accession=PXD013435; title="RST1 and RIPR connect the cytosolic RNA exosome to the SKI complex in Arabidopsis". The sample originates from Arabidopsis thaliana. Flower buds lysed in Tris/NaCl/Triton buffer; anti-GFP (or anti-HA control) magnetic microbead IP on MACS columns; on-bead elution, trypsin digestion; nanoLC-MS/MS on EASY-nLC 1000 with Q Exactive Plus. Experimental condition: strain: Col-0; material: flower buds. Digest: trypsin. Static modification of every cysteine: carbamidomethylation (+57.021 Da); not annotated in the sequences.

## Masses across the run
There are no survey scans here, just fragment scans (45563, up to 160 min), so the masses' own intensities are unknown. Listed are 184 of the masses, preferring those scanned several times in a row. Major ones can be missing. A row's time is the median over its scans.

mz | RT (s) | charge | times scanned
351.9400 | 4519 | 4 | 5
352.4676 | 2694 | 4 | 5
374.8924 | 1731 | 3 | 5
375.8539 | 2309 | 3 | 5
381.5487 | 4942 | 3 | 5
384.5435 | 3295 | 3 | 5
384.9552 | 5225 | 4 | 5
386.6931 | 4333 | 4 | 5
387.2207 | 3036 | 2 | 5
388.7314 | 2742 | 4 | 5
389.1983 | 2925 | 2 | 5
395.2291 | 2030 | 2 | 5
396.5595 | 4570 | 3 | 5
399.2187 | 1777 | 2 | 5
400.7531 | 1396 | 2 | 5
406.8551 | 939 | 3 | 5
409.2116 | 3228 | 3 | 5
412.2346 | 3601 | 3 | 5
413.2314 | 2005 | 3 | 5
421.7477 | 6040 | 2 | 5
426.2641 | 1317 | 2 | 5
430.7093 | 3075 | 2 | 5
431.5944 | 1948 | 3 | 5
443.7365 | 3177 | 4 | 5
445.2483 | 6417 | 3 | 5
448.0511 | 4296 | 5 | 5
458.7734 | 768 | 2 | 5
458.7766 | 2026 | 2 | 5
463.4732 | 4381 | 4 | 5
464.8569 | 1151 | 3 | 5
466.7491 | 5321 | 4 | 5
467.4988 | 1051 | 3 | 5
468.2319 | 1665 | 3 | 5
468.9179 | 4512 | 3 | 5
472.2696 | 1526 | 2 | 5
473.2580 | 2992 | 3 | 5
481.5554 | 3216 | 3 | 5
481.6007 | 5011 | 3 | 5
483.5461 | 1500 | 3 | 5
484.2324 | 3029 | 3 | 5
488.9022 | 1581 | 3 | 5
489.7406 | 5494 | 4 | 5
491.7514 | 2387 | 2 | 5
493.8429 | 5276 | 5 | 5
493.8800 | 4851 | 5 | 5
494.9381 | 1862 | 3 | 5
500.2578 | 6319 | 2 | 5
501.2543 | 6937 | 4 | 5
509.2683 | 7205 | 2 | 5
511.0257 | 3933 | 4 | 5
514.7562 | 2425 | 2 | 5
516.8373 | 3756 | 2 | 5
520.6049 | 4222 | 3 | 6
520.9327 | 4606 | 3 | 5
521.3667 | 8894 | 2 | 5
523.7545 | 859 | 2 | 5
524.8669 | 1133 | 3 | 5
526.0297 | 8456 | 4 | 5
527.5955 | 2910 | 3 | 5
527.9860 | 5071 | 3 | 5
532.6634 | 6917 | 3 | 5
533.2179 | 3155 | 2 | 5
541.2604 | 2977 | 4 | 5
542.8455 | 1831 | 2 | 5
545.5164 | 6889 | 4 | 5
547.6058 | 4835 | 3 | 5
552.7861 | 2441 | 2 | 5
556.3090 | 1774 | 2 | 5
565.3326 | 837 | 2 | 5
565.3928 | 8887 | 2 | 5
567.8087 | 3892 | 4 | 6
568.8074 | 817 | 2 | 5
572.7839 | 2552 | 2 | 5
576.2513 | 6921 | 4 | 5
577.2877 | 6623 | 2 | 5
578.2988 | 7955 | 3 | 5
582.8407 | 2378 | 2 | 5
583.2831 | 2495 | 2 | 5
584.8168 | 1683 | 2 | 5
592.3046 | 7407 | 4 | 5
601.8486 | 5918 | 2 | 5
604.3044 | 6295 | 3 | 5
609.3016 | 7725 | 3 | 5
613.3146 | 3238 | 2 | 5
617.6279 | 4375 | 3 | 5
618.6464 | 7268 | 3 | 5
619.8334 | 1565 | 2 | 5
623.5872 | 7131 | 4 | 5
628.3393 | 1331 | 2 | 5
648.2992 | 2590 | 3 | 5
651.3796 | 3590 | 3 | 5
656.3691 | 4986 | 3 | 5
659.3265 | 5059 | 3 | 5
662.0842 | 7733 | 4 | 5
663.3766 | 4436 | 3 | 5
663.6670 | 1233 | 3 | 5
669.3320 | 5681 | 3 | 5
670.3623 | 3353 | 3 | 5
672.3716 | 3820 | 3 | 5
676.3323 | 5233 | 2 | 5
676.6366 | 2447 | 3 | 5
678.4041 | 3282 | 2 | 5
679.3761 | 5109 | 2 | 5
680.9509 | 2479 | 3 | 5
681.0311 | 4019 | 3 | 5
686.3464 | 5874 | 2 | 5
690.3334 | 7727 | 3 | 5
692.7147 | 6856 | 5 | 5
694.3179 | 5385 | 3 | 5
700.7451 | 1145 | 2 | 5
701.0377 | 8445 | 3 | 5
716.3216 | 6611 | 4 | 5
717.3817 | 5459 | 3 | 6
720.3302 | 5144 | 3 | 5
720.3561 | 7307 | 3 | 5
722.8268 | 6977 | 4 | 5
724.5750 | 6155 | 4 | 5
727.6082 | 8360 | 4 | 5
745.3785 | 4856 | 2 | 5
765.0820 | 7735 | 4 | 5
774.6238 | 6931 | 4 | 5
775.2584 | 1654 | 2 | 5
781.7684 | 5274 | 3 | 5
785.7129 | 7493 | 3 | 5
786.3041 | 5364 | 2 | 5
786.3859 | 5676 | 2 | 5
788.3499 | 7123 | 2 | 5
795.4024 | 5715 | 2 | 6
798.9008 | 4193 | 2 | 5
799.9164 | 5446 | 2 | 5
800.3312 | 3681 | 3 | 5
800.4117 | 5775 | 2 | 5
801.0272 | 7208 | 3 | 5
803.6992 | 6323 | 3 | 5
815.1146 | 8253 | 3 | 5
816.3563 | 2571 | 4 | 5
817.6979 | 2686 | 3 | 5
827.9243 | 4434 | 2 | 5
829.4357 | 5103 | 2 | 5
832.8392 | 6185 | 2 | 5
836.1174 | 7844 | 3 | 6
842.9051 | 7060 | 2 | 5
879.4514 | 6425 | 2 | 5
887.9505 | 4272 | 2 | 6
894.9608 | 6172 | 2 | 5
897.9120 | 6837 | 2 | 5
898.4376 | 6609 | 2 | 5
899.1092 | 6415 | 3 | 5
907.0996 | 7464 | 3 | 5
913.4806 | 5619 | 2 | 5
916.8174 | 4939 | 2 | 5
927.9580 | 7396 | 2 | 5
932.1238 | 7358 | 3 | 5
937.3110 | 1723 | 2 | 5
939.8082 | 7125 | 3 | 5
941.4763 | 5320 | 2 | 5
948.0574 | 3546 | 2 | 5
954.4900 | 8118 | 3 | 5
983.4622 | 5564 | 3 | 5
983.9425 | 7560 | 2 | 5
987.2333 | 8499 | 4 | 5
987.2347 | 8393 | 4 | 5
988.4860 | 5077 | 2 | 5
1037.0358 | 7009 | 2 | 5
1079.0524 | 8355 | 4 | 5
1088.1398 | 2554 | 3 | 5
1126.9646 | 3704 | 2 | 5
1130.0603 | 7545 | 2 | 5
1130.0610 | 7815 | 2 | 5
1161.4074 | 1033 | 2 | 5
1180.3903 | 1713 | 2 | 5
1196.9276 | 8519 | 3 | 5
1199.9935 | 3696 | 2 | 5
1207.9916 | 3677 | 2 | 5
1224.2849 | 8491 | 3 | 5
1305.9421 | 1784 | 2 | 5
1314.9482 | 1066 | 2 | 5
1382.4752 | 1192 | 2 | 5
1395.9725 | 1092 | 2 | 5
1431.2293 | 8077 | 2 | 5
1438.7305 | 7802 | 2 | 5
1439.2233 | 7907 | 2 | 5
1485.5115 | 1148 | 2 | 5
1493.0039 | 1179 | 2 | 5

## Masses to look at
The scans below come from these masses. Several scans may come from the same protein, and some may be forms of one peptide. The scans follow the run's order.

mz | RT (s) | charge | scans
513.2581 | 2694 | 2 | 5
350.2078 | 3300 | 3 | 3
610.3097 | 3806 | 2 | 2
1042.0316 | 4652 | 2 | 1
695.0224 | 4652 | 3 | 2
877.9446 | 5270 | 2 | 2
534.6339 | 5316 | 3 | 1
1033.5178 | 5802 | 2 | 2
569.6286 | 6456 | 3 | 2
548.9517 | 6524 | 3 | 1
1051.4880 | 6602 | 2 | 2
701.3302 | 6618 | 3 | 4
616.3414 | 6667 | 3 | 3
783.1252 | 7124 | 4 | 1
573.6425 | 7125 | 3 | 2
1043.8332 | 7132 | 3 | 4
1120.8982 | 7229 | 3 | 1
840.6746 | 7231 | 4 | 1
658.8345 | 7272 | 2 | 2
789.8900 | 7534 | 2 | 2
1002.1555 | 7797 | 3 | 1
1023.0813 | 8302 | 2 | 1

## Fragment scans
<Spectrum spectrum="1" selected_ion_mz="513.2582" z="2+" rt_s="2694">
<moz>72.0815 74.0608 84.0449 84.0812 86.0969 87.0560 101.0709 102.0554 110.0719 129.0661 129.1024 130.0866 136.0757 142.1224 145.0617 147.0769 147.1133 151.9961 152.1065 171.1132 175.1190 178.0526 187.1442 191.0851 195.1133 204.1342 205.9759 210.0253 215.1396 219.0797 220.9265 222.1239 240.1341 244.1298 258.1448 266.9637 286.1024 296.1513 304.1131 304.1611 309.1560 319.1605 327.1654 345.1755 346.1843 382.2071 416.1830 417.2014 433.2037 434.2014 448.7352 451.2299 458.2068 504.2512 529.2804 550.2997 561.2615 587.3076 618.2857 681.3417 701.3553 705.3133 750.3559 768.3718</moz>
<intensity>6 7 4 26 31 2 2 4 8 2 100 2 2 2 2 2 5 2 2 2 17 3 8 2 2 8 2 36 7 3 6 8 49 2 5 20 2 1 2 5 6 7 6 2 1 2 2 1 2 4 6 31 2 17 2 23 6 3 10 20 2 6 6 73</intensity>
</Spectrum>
Interpreted peaks: 72.0815 (Imm-V), 84.0449 (Imm-E-H2O), 84.0812 (Imm-K-NH3), 102.0554 (a1), 175.1190 (y1), 191.0851 (int(SM-CO)), 219.0797 (int(SM)), 240.1341 (b2-H2O), 258.1448 (b2), 304.1611 (y2), 327.1654 (b3-H2O), 345.1755 (b3), 417.2014 (b7-H2O^2), 434.2014 (y3-NH3), 448.7352 (y7^2), 451.2299 (y3), 458.2068 (b4-H2O), 504.2512 (prec-H2O^2), 550.2997 (y4), 681.3417 (y5), 750.3559 (y6-H2O), 768.3718 (y6)
Best hit: EKSMVFER [99%]

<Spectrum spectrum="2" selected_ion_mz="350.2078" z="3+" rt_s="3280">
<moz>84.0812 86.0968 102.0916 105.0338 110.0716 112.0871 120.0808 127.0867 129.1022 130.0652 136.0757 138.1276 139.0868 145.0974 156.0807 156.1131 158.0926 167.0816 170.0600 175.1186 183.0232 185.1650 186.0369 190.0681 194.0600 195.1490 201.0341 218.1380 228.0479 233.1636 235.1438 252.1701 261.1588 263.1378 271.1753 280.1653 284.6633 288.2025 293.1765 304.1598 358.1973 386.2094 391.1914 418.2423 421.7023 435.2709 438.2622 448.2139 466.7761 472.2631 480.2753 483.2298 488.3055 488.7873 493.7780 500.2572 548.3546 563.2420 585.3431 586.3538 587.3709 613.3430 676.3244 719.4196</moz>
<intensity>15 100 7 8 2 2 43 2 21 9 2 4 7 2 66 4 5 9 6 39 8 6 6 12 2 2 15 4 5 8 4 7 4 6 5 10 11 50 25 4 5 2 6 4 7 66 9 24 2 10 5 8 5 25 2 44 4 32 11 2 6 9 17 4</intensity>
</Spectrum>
Interpreted peaks: 86.0968 (Imm-L/I), 112.0871 (Imm-R-NH3), 120.0808 (Imm-F), 145.0974 (a2), 158.0926 (y1-NH3), 175.1186 (y1), 218.1380 (y3^2), 233.1636 (int(IF-CO)), 261.1588 (int(IF)), 271.1753 (y2-NH3), 288.2025 (y2), 418.2423 (y3-NH3), 435.2709 (y3), 438.2622 (y7^2), 472.2631 (a5), 480.2753 (y8-NH3^2), 483.2298 (b5-NH3), 488.7873 (y8^2), 500.2572 (b5), 548.3546 (y4), 585.3431 (a6), 613.3430 (b6), 719.4196 (y6)
Best hit: ATRGNIFIR isolated at M+1 [99%]

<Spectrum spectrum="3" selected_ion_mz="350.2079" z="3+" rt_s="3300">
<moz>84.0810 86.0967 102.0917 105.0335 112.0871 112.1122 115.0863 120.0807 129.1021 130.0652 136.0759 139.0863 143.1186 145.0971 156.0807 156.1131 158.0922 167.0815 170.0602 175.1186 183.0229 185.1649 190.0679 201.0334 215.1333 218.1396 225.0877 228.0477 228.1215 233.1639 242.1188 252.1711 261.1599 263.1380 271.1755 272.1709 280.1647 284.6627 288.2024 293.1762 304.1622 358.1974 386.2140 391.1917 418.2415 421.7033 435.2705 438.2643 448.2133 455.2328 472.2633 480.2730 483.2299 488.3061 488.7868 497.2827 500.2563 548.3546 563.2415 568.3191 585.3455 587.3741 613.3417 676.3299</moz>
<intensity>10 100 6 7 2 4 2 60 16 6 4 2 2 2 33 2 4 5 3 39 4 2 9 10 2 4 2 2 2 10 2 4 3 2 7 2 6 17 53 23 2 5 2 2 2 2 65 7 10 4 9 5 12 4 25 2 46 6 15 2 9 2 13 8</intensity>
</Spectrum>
Interpreted peaks: 86.0967 (Imm-L/I), 112.0871 (Imm-R-NH3), 120.0807 (Imm-F), 145.0971 (a2), 158.0922 (y1-NH3), 175.1186 (y1), 218.1396 (y3^2), 233.1639 (int(IF-CO)), 242.1188 (b5-NH3^2), 261.1599 (int(IF)), 271.1755 (y2-NH3), 288.2024 (y2), 386.2140 (b4), 418.2415 (y3-NH3), 435.2705 (y3), 438.2643 (y7^2), 472.2633 (a5), 480.2730 (y8-NH3^2), 483.2299 (b5-NH3), 488.7868 (y8^2), 500.2563 (b5), 548.3546 (y4), 585.3455 (a6), 613.3417 (b6)
Best hit: ATRGNIFIR isolated at M+1 [99%]

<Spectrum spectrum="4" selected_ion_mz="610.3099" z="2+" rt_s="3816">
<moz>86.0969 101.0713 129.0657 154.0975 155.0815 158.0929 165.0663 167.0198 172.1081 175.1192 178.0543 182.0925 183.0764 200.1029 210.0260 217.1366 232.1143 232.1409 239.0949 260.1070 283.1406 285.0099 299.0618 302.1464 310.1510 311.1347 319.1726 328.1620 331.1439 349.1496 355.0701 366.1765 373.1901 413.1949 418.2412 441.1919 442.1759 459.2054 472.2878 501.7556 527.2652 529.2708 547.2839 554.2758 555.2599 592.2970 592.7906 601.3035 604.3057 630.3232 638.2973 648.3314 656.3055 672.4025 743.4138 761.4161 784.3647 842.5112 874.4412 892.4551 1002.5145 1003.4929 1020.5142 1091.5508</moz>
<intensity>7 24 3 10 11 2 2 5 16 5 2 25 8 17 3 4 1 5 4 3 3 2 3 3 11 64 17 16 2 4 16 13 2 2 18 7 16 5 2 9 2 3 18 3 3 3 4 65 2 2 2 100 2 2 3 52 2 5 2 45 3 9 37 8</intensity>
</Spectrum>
Interpreted peaks: 86.0969 (Imm-L/I), 101.0713 (a1), 158.0929 (y1-NH3), 172.1081 (a2), 175.1192 (y1), 182.0925 (b2-H2O), 183.0764 (b2-NH3), 200.1029 (b2), 232.1409 (y2), 260.1070 (int(QM)), 302.1464 (y3-NH3), 310.1510 (b3-H2O), 311.1347 (b3-NH3), 319.1726 (y3), 328.1620 (b3), 331.1439 (int(AQM)), 373.1901 (int(QMI)), 418.2412 (y4), 441.1919 (b4-H2O), 442.1759 (b4-NH3), 459.2054 (b4), 501.7556 (y9-H2O^2), 529.2708 (y5-H2O), 547.2839 (y5), 554.2758 (b5-H2O), 555.2599 (b5-NH3), 601.3035 (prec-H2O^2), 630.3232 (y6-H2O), 648.3314 (y6), 656.3055 (b6-NH3), 761.4161 (y7), 784.3647 (b7-H2O), 874.4412 (y8-H2O), 892.4551 (y8), 1003.4929 (y9-NH3), 1020.5142 (y9), 1091.5508 (y10)
Best hit: QAQMITEVSGR [99%]

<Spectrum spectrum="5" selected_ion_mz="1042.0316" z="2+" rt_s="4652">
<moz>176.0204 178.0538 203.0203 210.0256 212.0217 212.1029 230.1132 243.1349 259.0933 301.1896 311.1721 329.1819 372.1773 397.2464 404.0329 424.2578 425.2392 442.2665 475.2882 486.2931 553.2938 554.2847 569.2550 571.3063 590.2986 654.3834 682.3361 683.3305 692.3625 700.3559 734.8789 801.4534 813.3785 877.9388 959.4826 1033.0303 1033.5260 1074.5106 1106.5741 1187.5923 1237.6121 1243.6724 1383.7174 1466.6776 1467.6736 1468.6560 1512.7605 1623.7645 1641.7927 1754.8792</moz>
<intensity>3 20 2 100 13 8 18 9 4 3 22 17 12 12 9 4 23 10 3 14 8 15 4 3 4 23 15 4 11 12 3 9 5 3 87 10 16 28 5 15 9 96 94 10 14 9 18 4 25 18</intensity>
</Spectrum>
Interpreted peaks: 212.1029 (b2-H2O), 230.1132 (b2), 243.1349 (int(IE)), 259.0933 (int(EE)), 301.1896 (a3), 311.1721 (b3-H2O), 329.1819 (b3), 372.1773 (int(IEE)), 424.2578 (b4-H2O), 425.2392 (b4-NH3), 442.2665 (b4), 475.2882 (y4), 553.2938 (b5-H2O), 554.2847 (b5-NH3), 571.3063 (b5), 682.3361 (b6-H2O), 683.3305 (b6-NH3), 692.3625 (y13^2), 700.3559 (b6), 877.9388 (y16^2), 959.4826 (y9), 1033.0303 (prec-H2O^2), 1033.5260 (prec-NH3^2), 1074.5106 (y10), 1106.5741 (b10-H2O), 1187.5923 (y11), 1383.7174 (y13), 1512.7605 (y14), 1623.7645 (y15-H2O), 1641.7927 (y15), 1754.8792 (y16)
Best hit: QTVIEEPVIDPNSGEKAEK [99%]

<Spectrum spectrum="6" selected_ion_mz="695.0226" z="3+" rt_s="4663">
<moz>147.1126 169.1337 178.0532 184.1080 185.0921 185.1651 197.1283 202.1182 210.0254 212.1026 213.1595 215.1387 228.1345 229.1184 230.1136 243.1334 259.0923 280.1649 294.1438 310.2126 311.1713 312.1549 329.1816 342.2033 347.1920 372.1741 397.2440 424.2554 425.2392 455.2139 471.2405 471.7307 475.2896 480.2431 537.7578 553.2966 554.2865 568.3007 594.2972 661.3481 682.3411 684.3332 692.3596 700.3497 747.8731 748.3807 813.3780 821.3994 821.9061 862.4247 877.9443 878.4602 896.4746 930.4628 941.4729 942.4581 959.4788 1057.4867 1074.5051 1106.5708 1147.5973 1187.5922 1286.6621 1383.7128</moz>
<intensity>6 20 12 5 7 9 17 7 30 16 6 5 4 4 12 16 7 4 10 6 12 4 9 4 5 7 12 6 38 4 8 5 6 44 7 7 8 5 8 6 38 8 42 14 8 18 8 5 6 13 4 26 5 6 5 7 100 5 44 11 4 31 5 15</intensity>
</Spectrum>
The same neutral mass as scan 5, in a different charge state and at about the same time. Shared peaks include scan 5's b6, y4, y9, y10, y11, y13, y13^2 and y16^2.
Interpreted peaks: 147.1126 (y1), 169.1337 (int(PV-CO)), 185.1651 (int(VI-CO)), 197.1283 (int(PV)), 202.1182 (a2), 212.1026 (b2-H2O), 213.1595 (int(VI)), 215.1387 (int(IE-CO)), 229.1184 (int(ID)), 230.1136 (b2), 243.1334 (int(IE)), 259.0923 (int(EE)), 310.2126 (int(PVI)), 311.1713 (b3-H2O), 312.1549 (b3-NH3), 329.1816 (b3), 342.2033 (int(VIE)), 347.1920 (y3), 372.1741 (int(IEE)), 424.2554 (b4-H2O), 425.2392 (b4-NH3), 455.2139 (int(EEPV)), 471.2405 (y9-H2O^2), 471.7307 (y9-NH3^2), 475.2896 (y4), 480.2431 (y9^2), 537.7578 (y10^2), 553.2966 (b5-H2O), 554.2865 (b5-NH3), 594.2972 (y11^2), 661.3481 (y6), 682.3411 (b6-H2O), 692.3596 (y13^2), 700.3497 (b6), 747.8731 (y14-H2O^2), 748.3807 (y7), 821.3994 (y15^2), 821.9061 (y15^2 isotope), 862.4247 (y8), 877.9443 (y16^2), 878.4602 (b8-H2O), 896.4746 (b8), 941.4729 (y9-H2O), 942.4581 (y9-NH3), 959.4788 (y9), 1057.4867 (y10-NH3), 1074.5051 (y10), 1106.5708 (b10-H2O), 1187.5922 (y11), 1286.6621 (y12), 1383.7128 (y13)
Best hit: QTVIEEPVIDPNSGEKAEK [99%]

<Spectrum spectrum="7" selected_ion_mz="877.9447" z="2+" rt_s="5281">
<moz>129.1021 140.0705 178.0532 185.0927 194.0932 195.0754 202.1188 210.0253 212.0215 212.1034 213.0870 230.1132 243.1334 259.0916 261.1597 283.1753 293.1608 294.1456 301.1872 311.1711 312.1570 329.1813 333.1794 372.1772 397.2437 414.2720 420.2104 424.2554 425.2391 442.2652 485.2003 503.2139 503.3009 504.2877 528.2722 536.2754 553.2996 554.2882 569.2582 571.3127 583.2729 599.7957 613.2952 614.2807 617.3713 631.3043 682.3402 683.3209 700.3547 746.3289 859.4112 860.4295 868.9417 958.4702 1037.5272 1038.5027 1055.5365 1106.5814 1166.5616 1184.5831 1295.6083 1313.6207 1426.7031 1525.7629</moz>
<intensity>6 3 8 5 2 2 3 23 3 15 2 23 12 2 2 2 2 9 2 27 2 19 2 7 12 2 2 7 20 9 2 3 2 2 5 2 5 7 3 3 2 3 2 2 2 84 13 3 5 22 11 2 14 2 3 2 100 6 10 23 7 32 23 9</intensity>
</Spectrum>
Against scan 6, this peptide measures about 328.17 Da lighter. The peaks in common include that scan's b2, b3 and b6. Moved by the same mass: scan 6's y6 to 333.1794 (y3 here), y7 to 420.2104 (y4 here), y9 to 631.3043 (y6 here), y10 to 746.3289 (y7 here), y11 to 859.4112 (y8 here).
Interpreted peaks: 129.1021 (y1-H2O), 202.1188 (a2), 212.1034 (b2-H2O), 213.0870 (b2-NH3), 230.1132 (b2), 243.1334 (int(IE)), 259.0916 (int(EE)), 301.1872 (a3), 311.1711 (b3-H2O), 312.1570 (b3-NH3), 329.1813 (b3), 333.1794 (y3), 372.1772 (int(IEE)), 414.2720 (a4), 420.2104 (y4), 424.2554 (b4-H2O), 425.2391 (b4-NH3), 442.2652 (b4), 485.2003 (int(PNSGE)), 528.2722 (y10^2), 553.2996 (b5-H2O), 554.2882 (b5-NH3), 571.3127 (b5), 613.2952 (y6-H2O), 614.2807 (y6-NH3), 631.3043 (y6), 682.3402 (b6-H2O), 683.3209 (b6-NH3), 700.3547 (b6), 746.3289 (y7), 859.4112 (y8), 868.9417 (prec-H2O^2), 958.4702 (y9), 1037.5272 (y10-H2O), 1038.5027 (y10-NH3), 1055.5365 (y10), 1106.5814 (b10-H2O), 1166.5616 (y11-H2O), 1184.5831 (y11), 1295.6083 (y12-H2O), 1313.6207 (y12), 1426.7031 (y13), 1525.7629 (y14)
Best hit: QTVIEEPVIDPNSGEK [99%]

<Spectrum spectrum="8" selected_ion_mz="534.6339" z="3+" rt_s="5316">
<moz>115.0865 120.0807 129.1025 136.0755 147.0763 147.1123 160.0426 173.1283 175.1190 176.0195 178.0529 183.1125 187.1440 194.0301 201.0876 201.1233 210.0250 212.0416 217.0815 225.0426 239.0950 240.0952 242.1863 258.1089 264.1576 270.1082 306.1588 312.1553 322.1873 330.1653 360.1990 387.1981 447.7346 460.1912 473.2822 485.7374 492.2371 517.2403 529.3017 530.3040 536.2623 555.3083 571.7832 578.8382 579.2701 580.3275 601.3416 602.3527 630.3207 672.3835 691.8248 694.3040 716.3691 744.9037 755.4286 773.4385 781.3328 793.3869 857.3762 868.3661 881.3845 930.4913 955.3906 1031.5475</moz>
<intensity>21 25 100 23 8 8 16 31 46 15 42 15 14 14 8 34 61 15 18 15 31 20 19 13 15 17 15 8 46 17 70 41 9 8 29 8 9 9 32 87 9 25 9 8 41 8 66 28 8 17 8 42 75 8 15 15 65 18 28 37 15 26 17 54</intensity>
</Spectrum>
Interpreted peaks: 173.1283 (a2), 175.1190 (y1), 183.1125 (b2-H2O), 201.1233 (b2), 312.1553 (b3-H2O), 330.1653 (b3), 360.1990 (y3), 473.2822 (y4), 530.3040 (y5), 580.3275 (y11^2), 601.3416 (y6), 716.3691 (y7), 744.9037 (y14^2), 755.4286 (b7-H2O), 773.4385 (b7), 930.4913 (y9), 1031.5475 (y10)
Best hit: LSELKTTIDAGLGQR [99%]

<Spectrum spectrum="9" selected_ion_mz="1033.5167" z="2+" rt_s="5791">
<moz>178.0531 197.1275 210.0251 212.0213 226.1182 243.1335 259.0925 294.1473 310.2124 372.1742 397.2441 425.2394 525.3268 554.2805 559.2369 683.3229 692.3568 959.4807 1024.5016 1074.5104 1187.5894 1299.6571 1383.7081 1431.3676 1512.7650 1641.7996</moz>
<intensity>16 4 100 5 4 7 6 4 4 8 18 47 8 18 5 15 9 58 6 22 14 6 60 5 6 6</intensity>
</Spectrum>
Relative to scan 6, this peptide measures about 17.03 Da lighter. Shared peaks include scan 6's y9, y10, y11, y13 and y13^2. Shifted by that mass: scan 6's b6 to 683.3229.
Interpreted peaks: 197.1275 (int(PV)), 243.1335 (int(IE)), 259.0925 (int(EE)), 294.1473 (b3-H2O), 310.2124 (int(PVI)), 372.1742 (int(IEE)), 397.2441 (a4), 425.2394 (b4), 554.2805 (b5), 683.3229 (b6), 692.3568 (y13^2), 959.4807 (y9), 1024.5016 (prec-H2O^2), 1074.5104 (y10), 1187.5894 (y11), 1383.7081 (y13), 1512.7650 (y14), 1641.7996 (y15)
Best hit: (-17.03)-QTVIEEPVIDPNSGEKAEK [90%]

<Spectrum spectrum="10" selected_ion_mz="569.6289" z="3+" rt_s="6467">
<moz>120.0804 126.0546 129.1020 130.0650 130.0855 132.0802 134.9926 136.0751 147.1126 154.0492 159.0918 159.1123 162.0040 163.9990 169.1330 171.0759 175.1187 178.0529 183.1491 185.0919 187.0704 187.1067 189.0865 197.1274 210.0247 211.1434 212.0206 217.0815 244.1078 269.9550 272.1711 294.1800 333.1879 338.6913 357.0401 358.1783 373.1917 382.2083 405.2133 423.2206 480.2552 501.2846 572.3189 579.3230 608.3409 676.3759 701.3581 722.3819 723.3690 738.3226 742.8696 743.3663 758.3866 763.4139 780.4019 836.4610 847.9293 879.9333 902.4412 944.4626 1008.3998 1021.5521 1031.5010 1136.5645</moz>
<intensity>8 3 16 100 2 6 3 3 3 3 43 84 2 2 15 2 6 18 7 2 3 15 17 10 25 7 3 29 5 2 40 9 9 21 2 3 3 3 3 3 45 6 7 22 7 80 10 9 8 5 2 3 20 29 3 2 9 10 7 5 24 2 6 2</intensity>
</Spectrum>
Interpreted peaks: 120.0804 (Imm-F), 159.0918 (Imm-W), 175.1187 (y1), 333.1879 (y3), 338.6913 (y6^2), 373.1917 (int(CLV)), 382.2083 (y7^2), 405.2133 (int(VFAS)), 480.2552 (y4), 501.2846 (b4), 572.3189 (b5), 579.3230 (y5), 676.3759 (y6), 701.3581 (b6), 723.3690 (b13^2), 758.3866 (b7), 763.4139 (y7), 944.4626 (b8), 1031.5010 (b9)
Best hit: KCLVAEGWSPVFASR [99%]
Looks chimeric with: SVSELPIM(+15.99)HQDWLNGKEFK, 4+, precursor 569.29. Ions: 147.1126 (y1), 187.1067 (b2), 294.1800 (y2), 423.2206 (y3), 608.3409 (y5), 722.3819 (y6), 1021.5521 (y8), 1136.5645 (y9)

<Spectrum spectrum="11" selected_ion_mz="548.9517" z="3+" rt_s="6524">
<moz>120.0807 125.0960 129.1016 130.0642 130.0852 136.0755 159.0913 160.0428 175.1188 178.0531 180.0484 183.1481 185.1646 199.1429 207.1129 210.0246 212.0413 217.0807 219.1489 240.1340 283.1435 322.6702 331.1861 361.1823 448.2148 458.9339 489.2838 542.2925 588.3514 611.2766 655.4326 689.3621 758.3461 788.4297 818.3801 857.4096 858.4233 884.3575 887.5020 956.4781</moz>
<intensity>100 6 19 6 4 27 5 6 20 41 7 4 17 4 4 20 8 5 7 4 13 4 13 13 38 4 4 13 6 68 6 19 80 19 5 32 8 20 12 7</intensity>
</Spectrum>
Interpreted peaks: 120.0807 (Imm-F), 136.0755 (Imm-Y), 175.1188 (y1), 199.1429 (int(VV)), 361.1823 (y3), 448.2148 (y4), 489.2838 (int(KNVF)), 542.2925 (b5), 611.2766 (y5), 689.3621 (b6), 758.3461 (y6), 788.4297 (b7), 857.4096 (y7), 887.5020 (b8), 956.4781 (y8)
Best hit: AEKNVFVVFYSGER [99%]

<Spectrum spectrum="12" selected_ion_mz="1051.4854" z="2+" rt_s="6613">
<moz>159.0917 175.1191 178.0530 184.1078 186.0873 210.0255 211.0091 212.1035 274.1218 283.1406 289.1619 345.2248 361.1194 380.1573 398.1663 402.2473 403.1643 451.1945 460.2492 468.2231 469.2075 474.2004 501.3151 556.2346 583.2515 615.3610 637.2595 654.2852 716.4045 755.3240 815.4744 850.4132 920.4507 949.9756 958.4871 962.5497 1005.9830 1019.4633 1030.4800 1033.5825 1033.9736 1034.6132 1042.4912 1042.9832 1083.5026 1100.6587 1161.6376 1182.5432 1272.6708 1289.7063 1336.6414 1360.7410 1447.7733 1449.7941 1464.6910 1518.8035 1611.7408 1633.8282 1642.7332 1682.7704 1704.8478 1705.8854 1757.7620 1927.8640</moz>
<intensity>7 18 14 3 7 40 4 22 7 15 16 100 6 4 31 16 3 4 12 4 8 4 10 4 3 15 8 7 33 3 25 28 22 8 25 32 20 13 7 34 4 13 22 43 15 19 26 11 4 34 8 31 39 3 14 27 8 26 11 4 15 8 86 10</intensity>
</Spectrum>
Interpreted peaks: 175.1191 (y1), 274.1218 (b2), 345.2248 (y3), 361.1194 (int(CEA)), 403.1643 (b3), 460.2492 (y4), 474.2004 (b4), 850.4132 (y15^2), 920.4507 (y8), 1019.4633 (b9), 1042.4912 (prec-H2O^2), 1042.9832 (prec-NH3^2), 1083.5026 (y9), 1182.5432 (b10), 1464.6910 (y13-NH3), 1611.7408 (y14-NH3), 1642.7332 (b14), 1757.7620 (b15), 1927.8640 (b17)
Best hit: ICEAFGANRYPFSEDLGR [90%]

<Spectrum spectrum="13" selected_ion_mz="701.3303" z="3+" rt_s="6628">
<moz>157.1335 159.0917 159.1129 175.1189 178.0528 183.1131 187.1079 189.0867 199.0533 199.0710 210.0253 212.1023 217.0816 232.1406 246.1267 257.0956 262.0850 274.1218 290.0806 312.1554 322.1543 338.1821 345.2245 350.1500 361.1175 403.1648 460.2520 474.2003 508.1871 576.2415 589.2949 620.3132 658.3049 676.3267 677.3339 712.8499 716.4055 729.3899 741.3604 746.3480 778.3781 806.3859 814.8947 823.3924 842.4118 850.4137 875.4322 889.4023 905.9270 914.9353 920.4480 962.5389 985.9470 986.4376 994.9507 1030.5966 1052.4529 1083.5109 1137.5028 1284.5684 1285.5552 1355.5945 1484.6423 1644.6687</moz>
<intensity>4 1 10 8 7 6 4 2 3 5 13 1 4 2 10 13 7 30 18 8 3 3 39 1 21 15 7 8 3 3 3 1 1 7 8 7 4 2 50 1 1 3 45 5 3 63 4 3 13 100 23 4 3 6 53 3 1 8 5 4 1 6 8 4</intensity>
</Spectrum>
The same neutral mass as scan 12, in a different charge state and at about the same time. The peaks in common include that scan's b3, b4, y1, y3, y4, y8, y9 and y15^2.
Interpreted peaks: 175.1189 (y1), 189.0867 (int(SE-CO)), 199.0710 (int(SE-H2O)), 217.0816 (int(SE)), 232.1406 (y2), 246.1267 (a2), 262.0850 (int(CE-CO)), 274.1218 (b2), 290.0806 (int(CE)), 345.2245 (y3), 361.1175 (int(CEA)), 403.1648 (b3), 460.2520 (y4), 474.2003 (b4), 508.1871 (int(CEAF)), 589.2949 (y5), 620.3132 (y10^2), 676.3267 (y6), 677.3339 (y11^2), 712.8499 (y12^2), 741.3604 (y13^2), 806.3859 (y14-NH3^2), 814.8947 (y14^2), 823.3924 (y7), 850.4137 (y15^2), 905.9270 (y16-H2O^2), 914.9353 (y16^2), 920.4480 (y8), 985.9470 (y17-H2O^2), 986.4376 (y17-NH3^2), 994.9507 (y17^2), 1083.5109 (y9)
Best hit: ICEAFGANRYPFSEDLGR [99%]

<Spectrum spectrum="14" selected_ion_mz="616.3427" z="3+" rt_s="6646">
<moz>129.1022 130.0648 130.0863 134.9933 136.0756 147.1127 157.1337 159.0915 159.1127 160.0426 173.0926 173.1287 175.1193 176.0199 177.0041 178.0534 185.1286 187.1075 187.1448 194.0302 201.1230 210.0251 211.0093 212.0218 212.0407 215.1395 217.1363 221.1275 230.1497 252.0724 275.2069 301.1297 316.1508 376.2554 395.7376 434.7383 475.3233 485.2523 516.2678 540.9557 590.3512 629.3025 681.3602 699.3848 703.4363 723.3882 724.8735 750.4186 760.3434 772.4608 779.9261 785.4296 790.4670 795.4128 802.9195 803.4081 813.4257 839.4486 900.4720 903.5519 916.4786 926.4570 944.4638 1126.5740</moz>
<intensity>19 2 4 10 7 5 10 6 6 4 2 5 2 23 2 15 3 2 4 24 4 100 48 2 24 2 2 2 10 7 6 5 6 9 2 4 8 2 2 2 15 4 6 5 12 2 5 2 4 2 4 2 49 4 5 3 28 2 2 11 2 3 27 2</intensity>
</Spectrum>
Interpreted peaks: 129.1022 (y1-H2O), 130.0863 (y1-NH3), 136.0756 (Imm-Y), 147.1127 (y1), 157.1337 (a2), 185.1286 (b2), 275.2069 (y2), 316.1508 (int(SLD)), 376.2554 (y3), 395.7376 (y7^2), 475.3233 (y4), 485.2523 (b4), 590.3512 (y5), 699.3848 (b6), 703.4363 (y6), 750.4186 (y13^2), 772.4608 (y7-H2O), 785.4296 (a7), 790.4670 (y7), 795.4128 (b7-H2O), 813.4257 (b7), 903.5519 (y8), 926.4570 (b8-H2O), 944.4638 (b8), 1126.5740 (b10-H2O)
Best hit: AIYHTLNMLSLDVTKK [99%]

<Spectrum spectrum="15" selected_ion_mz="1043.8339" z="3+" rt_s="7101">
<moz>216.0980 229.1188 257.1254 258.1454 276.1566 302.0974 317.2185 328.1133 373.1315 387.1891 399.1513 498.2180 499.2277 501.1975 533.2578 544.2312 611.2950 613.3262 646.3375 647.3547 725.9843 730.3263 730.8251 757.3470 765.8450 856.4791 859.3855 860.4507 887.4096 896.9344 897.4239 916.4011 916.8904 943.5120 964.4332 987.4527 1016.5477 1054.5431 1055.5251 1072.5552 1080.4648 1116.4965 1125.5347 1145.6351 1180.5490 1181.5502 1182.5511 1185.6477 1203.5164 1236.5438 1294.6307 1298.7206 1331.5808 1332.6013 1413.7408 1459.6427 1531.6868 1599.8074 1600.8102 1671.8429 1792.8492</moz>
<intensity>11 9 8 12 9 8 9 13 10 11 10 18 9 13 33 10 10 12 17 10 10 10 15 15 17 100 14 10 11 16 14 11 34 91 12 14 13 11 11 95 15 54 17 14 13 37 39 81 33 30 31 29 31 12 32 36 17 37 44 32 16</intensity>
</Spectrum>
Interpreted peaks: 216.0980 (int(SQ)), 229.1188 (int(DL)), 257.1254 (int(QQ)), 258.1454 (y2-H2O), 276.1566 (y2), 302.0974 (int(GED)), 387.1891 (y3-H2O), 533.2578 (y4), 646.3375 (y5), 730.3263 (b13^2), 730.8251 (b13^2 isotope), 765.8450 (b14^2), 856.4791 (y7), 916.4011 (b17^2), 943.5120 (y8), 987.4527 (b9), 1054.5431 (y9-H2O), 1055.5251 (y9-NH3), 1072.5552 (y9), 1116.4965 (b10), 1185.6477 (y10), 1203.5164 (b11), 1298.7206 (y11), 1331.5808 (b12), 1413.7408 (y12), 1459.6427 (b13), 1599.8074 (y14), 1600.8102 (y14 isotope)
Best hit: SAADQQRETESQQAGEDLLESPLLQEEK [99%]

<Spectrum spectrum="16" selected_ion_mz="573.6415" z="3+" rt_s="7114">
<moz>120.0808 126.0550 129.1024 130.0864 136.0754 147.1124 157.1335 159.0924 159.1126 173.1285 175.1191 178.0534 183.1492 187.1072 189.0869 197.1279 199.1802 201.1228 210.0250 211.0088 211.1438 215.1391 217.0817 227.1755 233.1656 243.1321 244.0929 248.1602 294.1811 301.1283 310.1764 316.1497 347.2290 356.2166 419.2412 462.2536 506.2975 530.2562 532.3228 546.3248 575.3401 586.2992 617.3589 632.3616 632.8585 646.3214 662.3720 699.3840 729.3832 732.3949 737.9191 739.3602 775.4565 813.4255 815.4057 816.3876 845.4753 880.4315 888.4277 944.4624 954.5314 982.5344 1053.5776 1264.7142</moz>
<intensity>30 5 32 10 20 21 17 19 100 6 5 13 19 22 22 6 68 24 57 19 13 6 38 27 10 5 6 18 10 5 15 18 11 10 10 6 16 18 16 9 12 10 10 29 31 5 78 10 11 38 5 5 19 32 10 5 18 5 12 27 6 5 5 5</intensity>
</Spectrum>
Relative to scan 14, the neutral mass is about 128.10 Da lighter. The peaks in common include scan 14's b6, b7, b8 and y1. Shifted by that mass: that scan's y4 to 347.2290 (y3 here), y5 to 462.2536 (y4 here), y6 to 575.3401 (y5 here), y7 to 662.3720 (y6 here), y8 to 775.4565 (y7 here).
Interpreted peaks: 129.1024 (y1-H2O), 130.0864 (y1-NH3), 136.0754 (Imm-Y), 147.1124 (y1), 157.1335 (a2), 243.1321 (b4^2), 248.1602 (y2), 316.1497 (int(SLD)), 347.2290 (y3), 462.2536 (y4), 575.3401 (y5), 586.2992 (b5), 662.3720 (y6), 699.3840 (b6), 775.4565 (y7), 813.4255 (b7), 944.4624 (b8)
Best hit: AIYHTLNMLSLDVTK [99%]
Looks chimeric with: LIEVPLAHIPEPVYK, 3+, precursor 573.33. Ions: 227.1755 (b2), 310.1764 (y2), 356.2166 (b3), 506.2975 (y4), 732.3949 (y6), 845.4753 (y7), 982.5344 (y8), 1053.5776 (y9)

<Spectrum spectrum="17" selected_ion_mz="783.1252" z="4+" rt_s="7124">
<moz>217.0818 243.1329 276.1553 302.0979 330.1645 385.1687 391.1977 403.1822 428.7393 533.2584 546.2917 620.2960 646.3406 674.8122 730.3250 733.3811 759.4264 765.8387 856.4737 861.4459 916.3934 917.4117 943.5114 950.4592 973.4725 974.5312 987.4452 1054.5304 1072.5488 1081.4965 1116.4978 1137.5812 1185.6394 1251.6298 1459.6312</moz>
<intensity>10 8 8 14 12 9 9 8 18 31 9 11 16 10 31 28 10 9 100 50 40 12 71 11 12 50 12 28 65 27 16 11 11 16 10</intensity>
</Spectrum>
Same neutral mass as scan 15, in a different charge state and at about the same time. The peaks in common include scan 15's b17^2, y2, y4, y5, y7, y8, y9 and y10.
Interpreted peaks: 217.0818 (int(ES)), 243.1329 (int(LE)), 276.1553 (y2), 302.0979 (int(GED)), 330.1645 (int(LES)), 428.7393 (y7^2), 533.2584 (y4), 646.3406 (y5), 730.3250 (b13^2), 759.4264 (y6), 765.8387 (b14^2), 856.4737 (y7), 916.3934 (b17^2), 943.5114 (y8), 987.4452 (b9), 1054.5304 (y9-H2O), 1072.5488 (y9), 1116.4978 (b10), 1185.6394 (y10), 1459.6312 (b13)
Best hit: SAADQQRETESQQAGEDLLESPLLQEEK [90%]
Looks chimeric with: LSLNYLQLSASEAR, 2+, precursor 782.92. Ions: 620.2960 (y6), 733.3811 (y7), 861.4459 (y8), 974.5312 (y9), 1251.6298 (y11)

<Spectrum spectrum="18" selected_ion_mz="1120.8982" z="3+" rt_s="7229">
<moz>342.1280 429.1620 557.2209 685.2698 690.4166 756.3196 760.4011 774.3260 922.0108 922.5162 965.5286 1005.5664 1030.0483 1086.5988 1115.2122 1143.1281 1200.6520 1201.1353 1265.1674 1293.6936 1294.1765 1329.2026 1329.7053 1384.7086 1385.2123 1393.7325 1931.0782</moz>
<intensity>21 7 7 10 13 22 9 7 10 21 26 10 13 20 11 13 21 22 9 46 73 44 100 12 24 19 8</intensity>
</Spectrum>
Interpreted peaks: 342.1280 (b3-H2O), 429.1620 (b4-H2O), 557.2209 (b5-H2O), 685.2698 (b6-H2O), 690.4166 (y6), 756.3196 (b7-H2O), 760.4011 (y13^2), 774.3260 (b7), 922.0108 (y16^2), 922.5162 (y16^2 isotope), 965.5286 (y17^2), 1005.5664 (y9), 1030.0483 (y18^2), 1086.5988 (y19^2), 1143.1281 (y20^2), 1200.6520 (y21^2), 1265.1674 (y22^2), 1293.6936 (y23^2), 1329.2026 (y24^2), 1329.7053 (y24^2 isotope), 1384.7086 (y25-NH3^2), 1385.2123 (y25-NH3^2 isotope)
Best hit: ETESQQAGEDLLESPLLQEEKSIDSTKQVK isolated at M+1 [90%]

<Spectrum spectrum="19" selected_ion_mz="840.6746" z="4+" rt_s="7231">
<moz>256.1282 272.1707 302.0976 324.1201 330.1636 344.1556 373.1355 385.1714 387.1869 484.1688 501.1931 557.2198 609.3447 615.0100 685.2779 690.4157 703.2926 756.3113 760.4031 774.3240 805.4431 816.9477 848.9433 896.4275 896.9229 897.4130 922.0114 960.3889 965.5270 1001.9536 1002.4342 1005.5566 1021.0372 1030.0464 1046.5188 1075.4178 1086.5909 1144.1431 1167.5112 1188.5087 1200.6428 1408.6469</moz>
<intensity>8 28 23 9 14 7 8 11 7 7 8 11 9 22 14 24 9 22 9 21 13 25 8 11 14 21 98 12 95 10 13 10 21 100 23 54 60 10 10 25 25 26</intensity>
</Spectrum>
Interpreted peaks: 302.0976 (int(GED)), 330.1636 (int(LES)), 344.1556 (int(SQQ)), 373.1355 (int(AGED)), 387.1869 (int(EEK)), 557.2198 (b5-H2O), 615.0100 (y16^3), 685.2779 (b6-H2O), 690.4157 (y6), 703.2926 (b6), 756.3113 (b7-H2O), 760.4031 (y13^2), 774.3240 (b7), 805.4431 (y7), 816.9477 (y14^2), 922.0114 (y16^2), 960.3889 (b9), 965.5270 (y17^2), 1005.5566 (y9), 1021.0372 (y18-H2O^2), 1030.0464 (y18^2), 1075.4178 (b10), 1086.5909 (y19^2), 1188.5087 (b11), 1200.6428 (y21^2)
Best hit: ETESQQAGEDLLESPLLQEEKSIDSTKQVK [90%]

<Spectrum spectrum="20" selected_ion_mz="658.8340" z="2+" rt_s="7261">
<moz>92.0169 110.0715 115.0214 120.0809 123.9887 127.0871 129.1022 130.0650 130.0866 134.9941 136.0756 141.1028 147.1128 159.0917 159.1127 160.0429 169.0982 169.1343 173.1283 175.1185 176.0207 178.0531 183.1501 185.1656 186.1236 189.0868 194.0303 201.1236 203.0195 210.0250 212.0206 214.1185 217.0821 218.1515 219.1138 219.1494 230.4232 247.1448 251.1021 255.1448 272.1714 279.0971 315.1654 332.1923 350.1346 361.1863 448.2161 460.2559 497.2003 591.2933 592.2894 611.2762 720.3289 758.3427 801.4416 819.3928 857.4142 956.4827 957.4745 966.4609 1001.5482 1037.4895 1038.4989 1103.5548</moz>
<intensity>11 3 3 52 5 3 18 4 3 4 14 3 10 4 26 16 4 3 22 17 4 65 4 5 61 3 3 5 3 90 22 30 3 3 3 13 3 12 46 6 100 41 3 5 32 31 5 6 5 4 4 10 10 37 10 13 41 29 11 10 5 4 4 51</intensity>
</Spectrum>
Relative to scan 11, this peptide measures about 328.18 Da lighter. The peaks in common include that scan's y1, y4, y5, y6 and y7. Moved by the same mass: scan 11's b5 to 214.1185 (b2 here), b6 to 361.1863 (b3 here), b7 to 460.2559 (b4 here).
Interpreted peaks: 120.0809 (Imm-F), 136.0756 (Imm-Y), 175.1185 (y1), 186.1236 (a2), 214.1185 (b2), 361.1863 (b3), 448.2161 (y4), 460.2559 (b4), 611.2762 (y5), 758.3427 (y6), 857.4142 (y7), 956.4827 (b8), 1103.5548 (y9)
Best hit: NVFVVFYSGER [99%]

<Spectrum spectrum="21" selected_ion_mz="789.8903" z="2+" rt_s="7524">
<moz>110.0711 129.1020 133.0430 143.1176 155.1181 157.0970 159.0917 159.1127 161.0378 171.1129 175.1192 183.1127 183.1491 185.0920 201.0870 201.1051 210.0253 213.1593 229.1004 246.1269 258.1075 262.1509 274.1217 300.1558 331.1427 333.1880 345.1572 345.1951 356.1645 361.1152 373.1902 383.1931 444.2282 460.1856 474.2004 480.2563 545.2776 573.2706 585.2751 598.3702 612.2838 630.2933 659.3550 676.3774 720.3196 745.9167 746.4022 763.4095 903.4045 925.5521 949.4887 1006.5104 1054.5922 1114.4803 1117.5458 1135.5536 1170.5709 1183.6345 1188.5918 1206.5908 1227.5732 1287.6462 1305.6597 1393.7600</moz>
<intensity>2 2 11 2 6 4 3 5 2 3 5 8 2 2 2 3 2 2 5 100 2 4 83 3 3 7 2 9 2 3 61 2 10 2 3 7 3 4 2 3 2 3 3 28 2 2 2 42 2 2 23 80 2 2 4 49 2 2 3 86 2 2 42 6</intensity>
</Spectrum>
Against scan 10, the neutral mass is about 128.10 Da lighter. The peaks in common include that scan's y1, y3, y4, y6 and y7. Shifted by that mass: scan 10's b4 to 373.1902 (b3 here), b5 to 444.2282 (b4 here), b6 to 573.2706 (b5 here), b7 to 630.2933 (b6 here), b9 to 903.4045 (b8 here).
Interpreted peaks: 133.0430 (a1), 143.1176 (int(VA-CO)), 157.0970 (int(SP-CO)), 159.0917 (Imm-W), 171.1129 (int(VA)), 175.1192 (y1), 185.0920 (int(SP)), 201.0870 (int(AE)), 213.1593 (int(LV)), 246.1269 (a2), 258.1075 (int(AEG)), 262.1509 (y2), 274.1217 (b2), 300.1558 (int(VAE)), 331.1427 (int(GWS)), 333.1880 (y3), 345.1951 (a3), 373.1902 (b3), 444.2282 (b4), 460.1856 (int(EGWS)), 480.2563 (y4), 545.2776 (a5), 573.2706 (b5), 612.2838 (b6-H2O), 630.2933 (b6), 659.3550 (y6-NH3), 676.3774 (y6), 763.4095 (y7), 903.4045 (b8), 949.4887 (y8), 1006.5104 (y9), 1117.5458 (y10-H2O), 1135.5536 (y10), 1206.5908 (y11), 1287.6462 (y12-H2O), 1305.6597 (y12)
Best hit: CLVAEGWSPVFASR [99%]

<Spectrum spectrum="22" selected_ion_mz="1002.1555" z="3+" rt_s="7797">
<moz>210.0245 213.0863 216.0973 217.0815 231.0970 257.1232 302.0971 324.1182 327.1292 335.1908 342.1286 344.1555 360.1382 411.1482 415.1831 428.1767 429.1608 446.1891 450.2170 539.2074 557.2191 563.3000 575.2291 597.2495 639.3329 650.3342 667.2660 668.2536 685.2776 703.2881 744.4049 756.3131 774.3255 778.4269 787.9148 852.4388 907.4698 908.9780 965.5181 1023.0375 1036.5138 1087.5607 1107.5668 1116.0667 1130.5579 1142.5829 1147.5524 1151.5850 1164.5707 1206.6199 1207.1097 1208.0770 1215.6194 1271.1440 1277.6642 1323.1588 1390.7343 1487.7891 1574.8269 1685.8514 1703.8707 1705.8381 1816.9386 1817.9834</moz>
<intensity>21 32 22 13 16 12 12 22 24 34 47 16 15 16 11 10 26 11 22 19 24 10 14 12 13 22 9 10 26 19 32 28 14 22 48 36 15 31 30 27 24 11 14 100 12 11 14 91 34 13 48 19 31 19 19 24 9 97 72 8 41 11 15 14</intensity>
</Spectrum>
Compared with scan 19, the neutral mass is about 355.22 Da lighter. Recurring here: that scan's b6 and b7. Shifted by that mass, divided by the ion's charge: that scan's y6 to 335.1908 (y3 here), y7 to 450.2170 (y4 here), y9 to 650.3342 (y6 here), y14^2 to 639.3329 (y11^2 here), y16^2 to 744.4049 (y13^2 here).
Interpreted peaks: 213.0863 (b2-H2O), 216.0973 (int(SQ)), 217.0815 (int(ES)), 231.0970 (b2), 257.1232 (int(QQ)), 302.0971 (int(GED)), 335.1908 (y3), 342.1286 (b3-H2O), 344.1555 (int(SQQ)), 360.1382 (b3), 415.1831 (int(GEDL)), 429.1608 (b4-H2O), 446.1891 (int(TESQ)), 450.2170 (y4), 557.2191 (b5-H2O), 563.3000 (y5), 575.2291 (b5), 639.3329 (y11^2), 650.3342 (y6), 685.2776 (b6-H2O), 703.2881 (b6), 744.4049 (y13^2), 756.3131 (b7-H2O), 774.3255 (b7), 778.4269 (y7), 787.9148 (y14^2), 852.4388 (y15^2), 907.4698 (y8), 908.9780 (y16^2), 965.5181 (y17^2), 1023.0375 (y18^2), 1036.5138 (y9), 1087.5607 (y19^2), 1107.5668 (y20-NH3^2), 1116.0667 (y20^2), 1142.5829 (y21-H2O^2), 1147.5524 (y10-NH3), 1151.5850 (y21^2), 1164.5707 (y10), 1206.6199 (y22-H2O^2), 1207.1097 (y22-NH3^2), 1215.6194 (y22^2), 1271.1440 (y23-NH3^2), 1277.6642 (y11), 1323.1588 (y24^2), 1390.7343 (y12), 1487.7891 (y13), 1574.8269 (y14), 1685.8514 (y15-H2O), 1703.8707 (y15), 1816.9386 (y16)
Best hit: ETESQQAGEDLLESPLLQEEKSIDSTK [99%]

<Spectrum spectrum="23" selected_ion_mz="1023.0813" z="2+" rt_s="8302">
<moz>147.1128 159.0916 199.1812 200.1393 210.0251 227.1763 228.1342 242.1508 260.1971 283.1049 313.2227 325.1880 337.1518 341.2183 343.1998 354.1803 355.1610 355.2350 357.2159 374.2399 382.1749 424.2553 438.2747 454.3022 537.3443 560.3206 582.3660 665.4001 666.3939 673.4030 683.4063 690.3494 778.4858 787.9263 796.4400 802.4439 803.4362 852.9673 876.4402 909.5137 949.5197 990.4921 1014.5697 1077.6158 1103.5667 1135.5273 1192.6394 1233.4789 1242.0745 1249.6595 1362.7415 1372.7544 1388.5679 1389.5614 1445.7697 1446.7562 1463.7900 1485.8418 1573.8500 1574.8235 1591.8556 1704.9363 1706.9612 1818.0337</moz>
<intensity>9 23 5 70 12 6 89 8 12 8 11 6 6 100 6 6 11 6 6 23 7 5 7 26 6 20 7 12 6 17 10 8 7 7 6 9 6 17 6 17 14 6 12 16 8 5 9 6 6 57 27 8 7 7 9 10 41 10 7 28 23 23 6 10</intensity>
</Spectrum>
Interpreted peaks: 147.1128 (y1), 159.0916 (Imm-W), 199.1812 (int(IL-CO)), 200.1393 (a2), 227.1763 (int(IL)), 228.1342 (b2), 242.1508 (int(LQ)), 260.1971 (y2), 313.2227 (a3), 325.1880 (int(LQT-H2O)), 341.2183 (b3), 343.1998 (int(LQT)), 355.2350 (int(LLQ)), 357.2159 (y3-NH3), 374.2399 (y3), 454.3022 (b4), 560.3206 (y4), 582.3660 (b5), 665.4001 (b6-H2O), 673.4030 (y5), 683.4063 (b6), 778.4858 (b7-H2O), 802.4439 (y6), 852.9673 (y14^2), 909.5137 (y15^2), 949.5197 (y7), 1014.5697 (prec-NH3^2), 1077.6158 (y8), 1192.6394 (y9), 1249.6595 (y10), 1362.7415 (y11), 1372.7544 (b12), 1445.7697 (y12-H2O), 1446.7562 (y12-NH3), 1463.7900 (y12), 1485.8418 (b13), 1573.8500 (y13-H2O), 1574.8235 (y13-NH3), 1591.8556 (y13), 1704.9363 (y14), 1818.0337 (y15)
Best hit: NILLQTIGDKFELWNLK [90%]

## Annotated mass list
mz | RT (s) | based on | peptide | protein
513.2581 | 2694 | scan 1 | EKSMVFER | VHA-a3 (or a close relative)
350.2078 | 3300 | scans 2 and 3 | ATRGNIFIR isolated at M+1 | VHA-a3 (or a close relative)
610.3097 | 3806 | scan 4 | QAQMITEVSGR | VHA-a3
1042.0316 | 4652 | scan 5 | QTVIEEPVIDPNSGEKAEK | VHA-a3
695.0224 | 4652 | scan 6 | QTVIEEPVIDPNSGEKAEK | VHA-a3
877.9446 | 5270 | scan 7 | QTVIEEPVIDPNSGEK | VHA-a3
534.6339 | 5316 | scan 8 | LSELKTTIDAGLGQR | VHA-a3
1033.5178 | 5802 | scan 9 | (-17.03)-QTVIEEPVIDPNSGEKAEK | VHA-a3
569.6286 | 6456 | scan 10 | KCLVAEGWSPVFASR | VHA-a3
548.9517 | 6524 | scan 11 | AEKNVFVVFYSGER | VHA-a3 (or a close relative)
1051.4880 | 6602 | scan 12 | ICEAFGANRYPFSEDLGR | VHA-a3
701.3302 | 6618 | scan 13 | ICEAFGANRYPFSEDLGR | VHA-a3
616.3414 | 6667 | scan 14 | AIYHTLNMLSLDVTKK | VHA-a3 (or a close relative)
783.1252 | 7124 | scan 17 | SAADQQRETESQQAGEDLLESPLLQEEK | VHA-a3
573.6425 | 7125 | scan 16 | AIYHTLNMLSLDVTK | VHA-a3 (or a close relative)
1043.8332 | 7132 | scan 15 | SAADQQRETESQQAGEDLLESPLLQEEK | VHA-a3
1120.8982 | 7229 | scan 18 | ETESQQAGEDLLESPLLQEEKSIDSTKQVK isolated at M+1 | VHA-a3
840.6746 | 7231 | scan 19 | ETESQQAGEDLLESPLLQEEKSIDSTKQVK | VHA-a3
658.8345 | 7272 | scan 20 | NVFVVFYSGER | VHA-a3 (or a close relative)
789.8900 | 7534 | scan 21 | CLVAEGWSPVFASR | VHA-a3
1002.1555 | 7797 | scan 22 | ETESQQAGEDLLESPLLQEEKSIDSTK | VHA-a3
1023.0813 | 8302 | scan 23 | NILLQTIGDKFELWNLK | VHA-a3

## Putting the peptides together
- Scans 1, 2, 3, 4, 5, 6, 7, 8, 9, 10, 11, 12, 13, 14, 15, 16, 17, 18, 19, 20, 21, 22 and 23: 17 peptides of V-type proton ATPase subunit a3 (VHA-a3, Q8W4S4). These scans cover residues 154-190, 201-208, 213-251, 259-319 and 325-354 of its 821 residues. 6 of the peptides could also come from a close relative.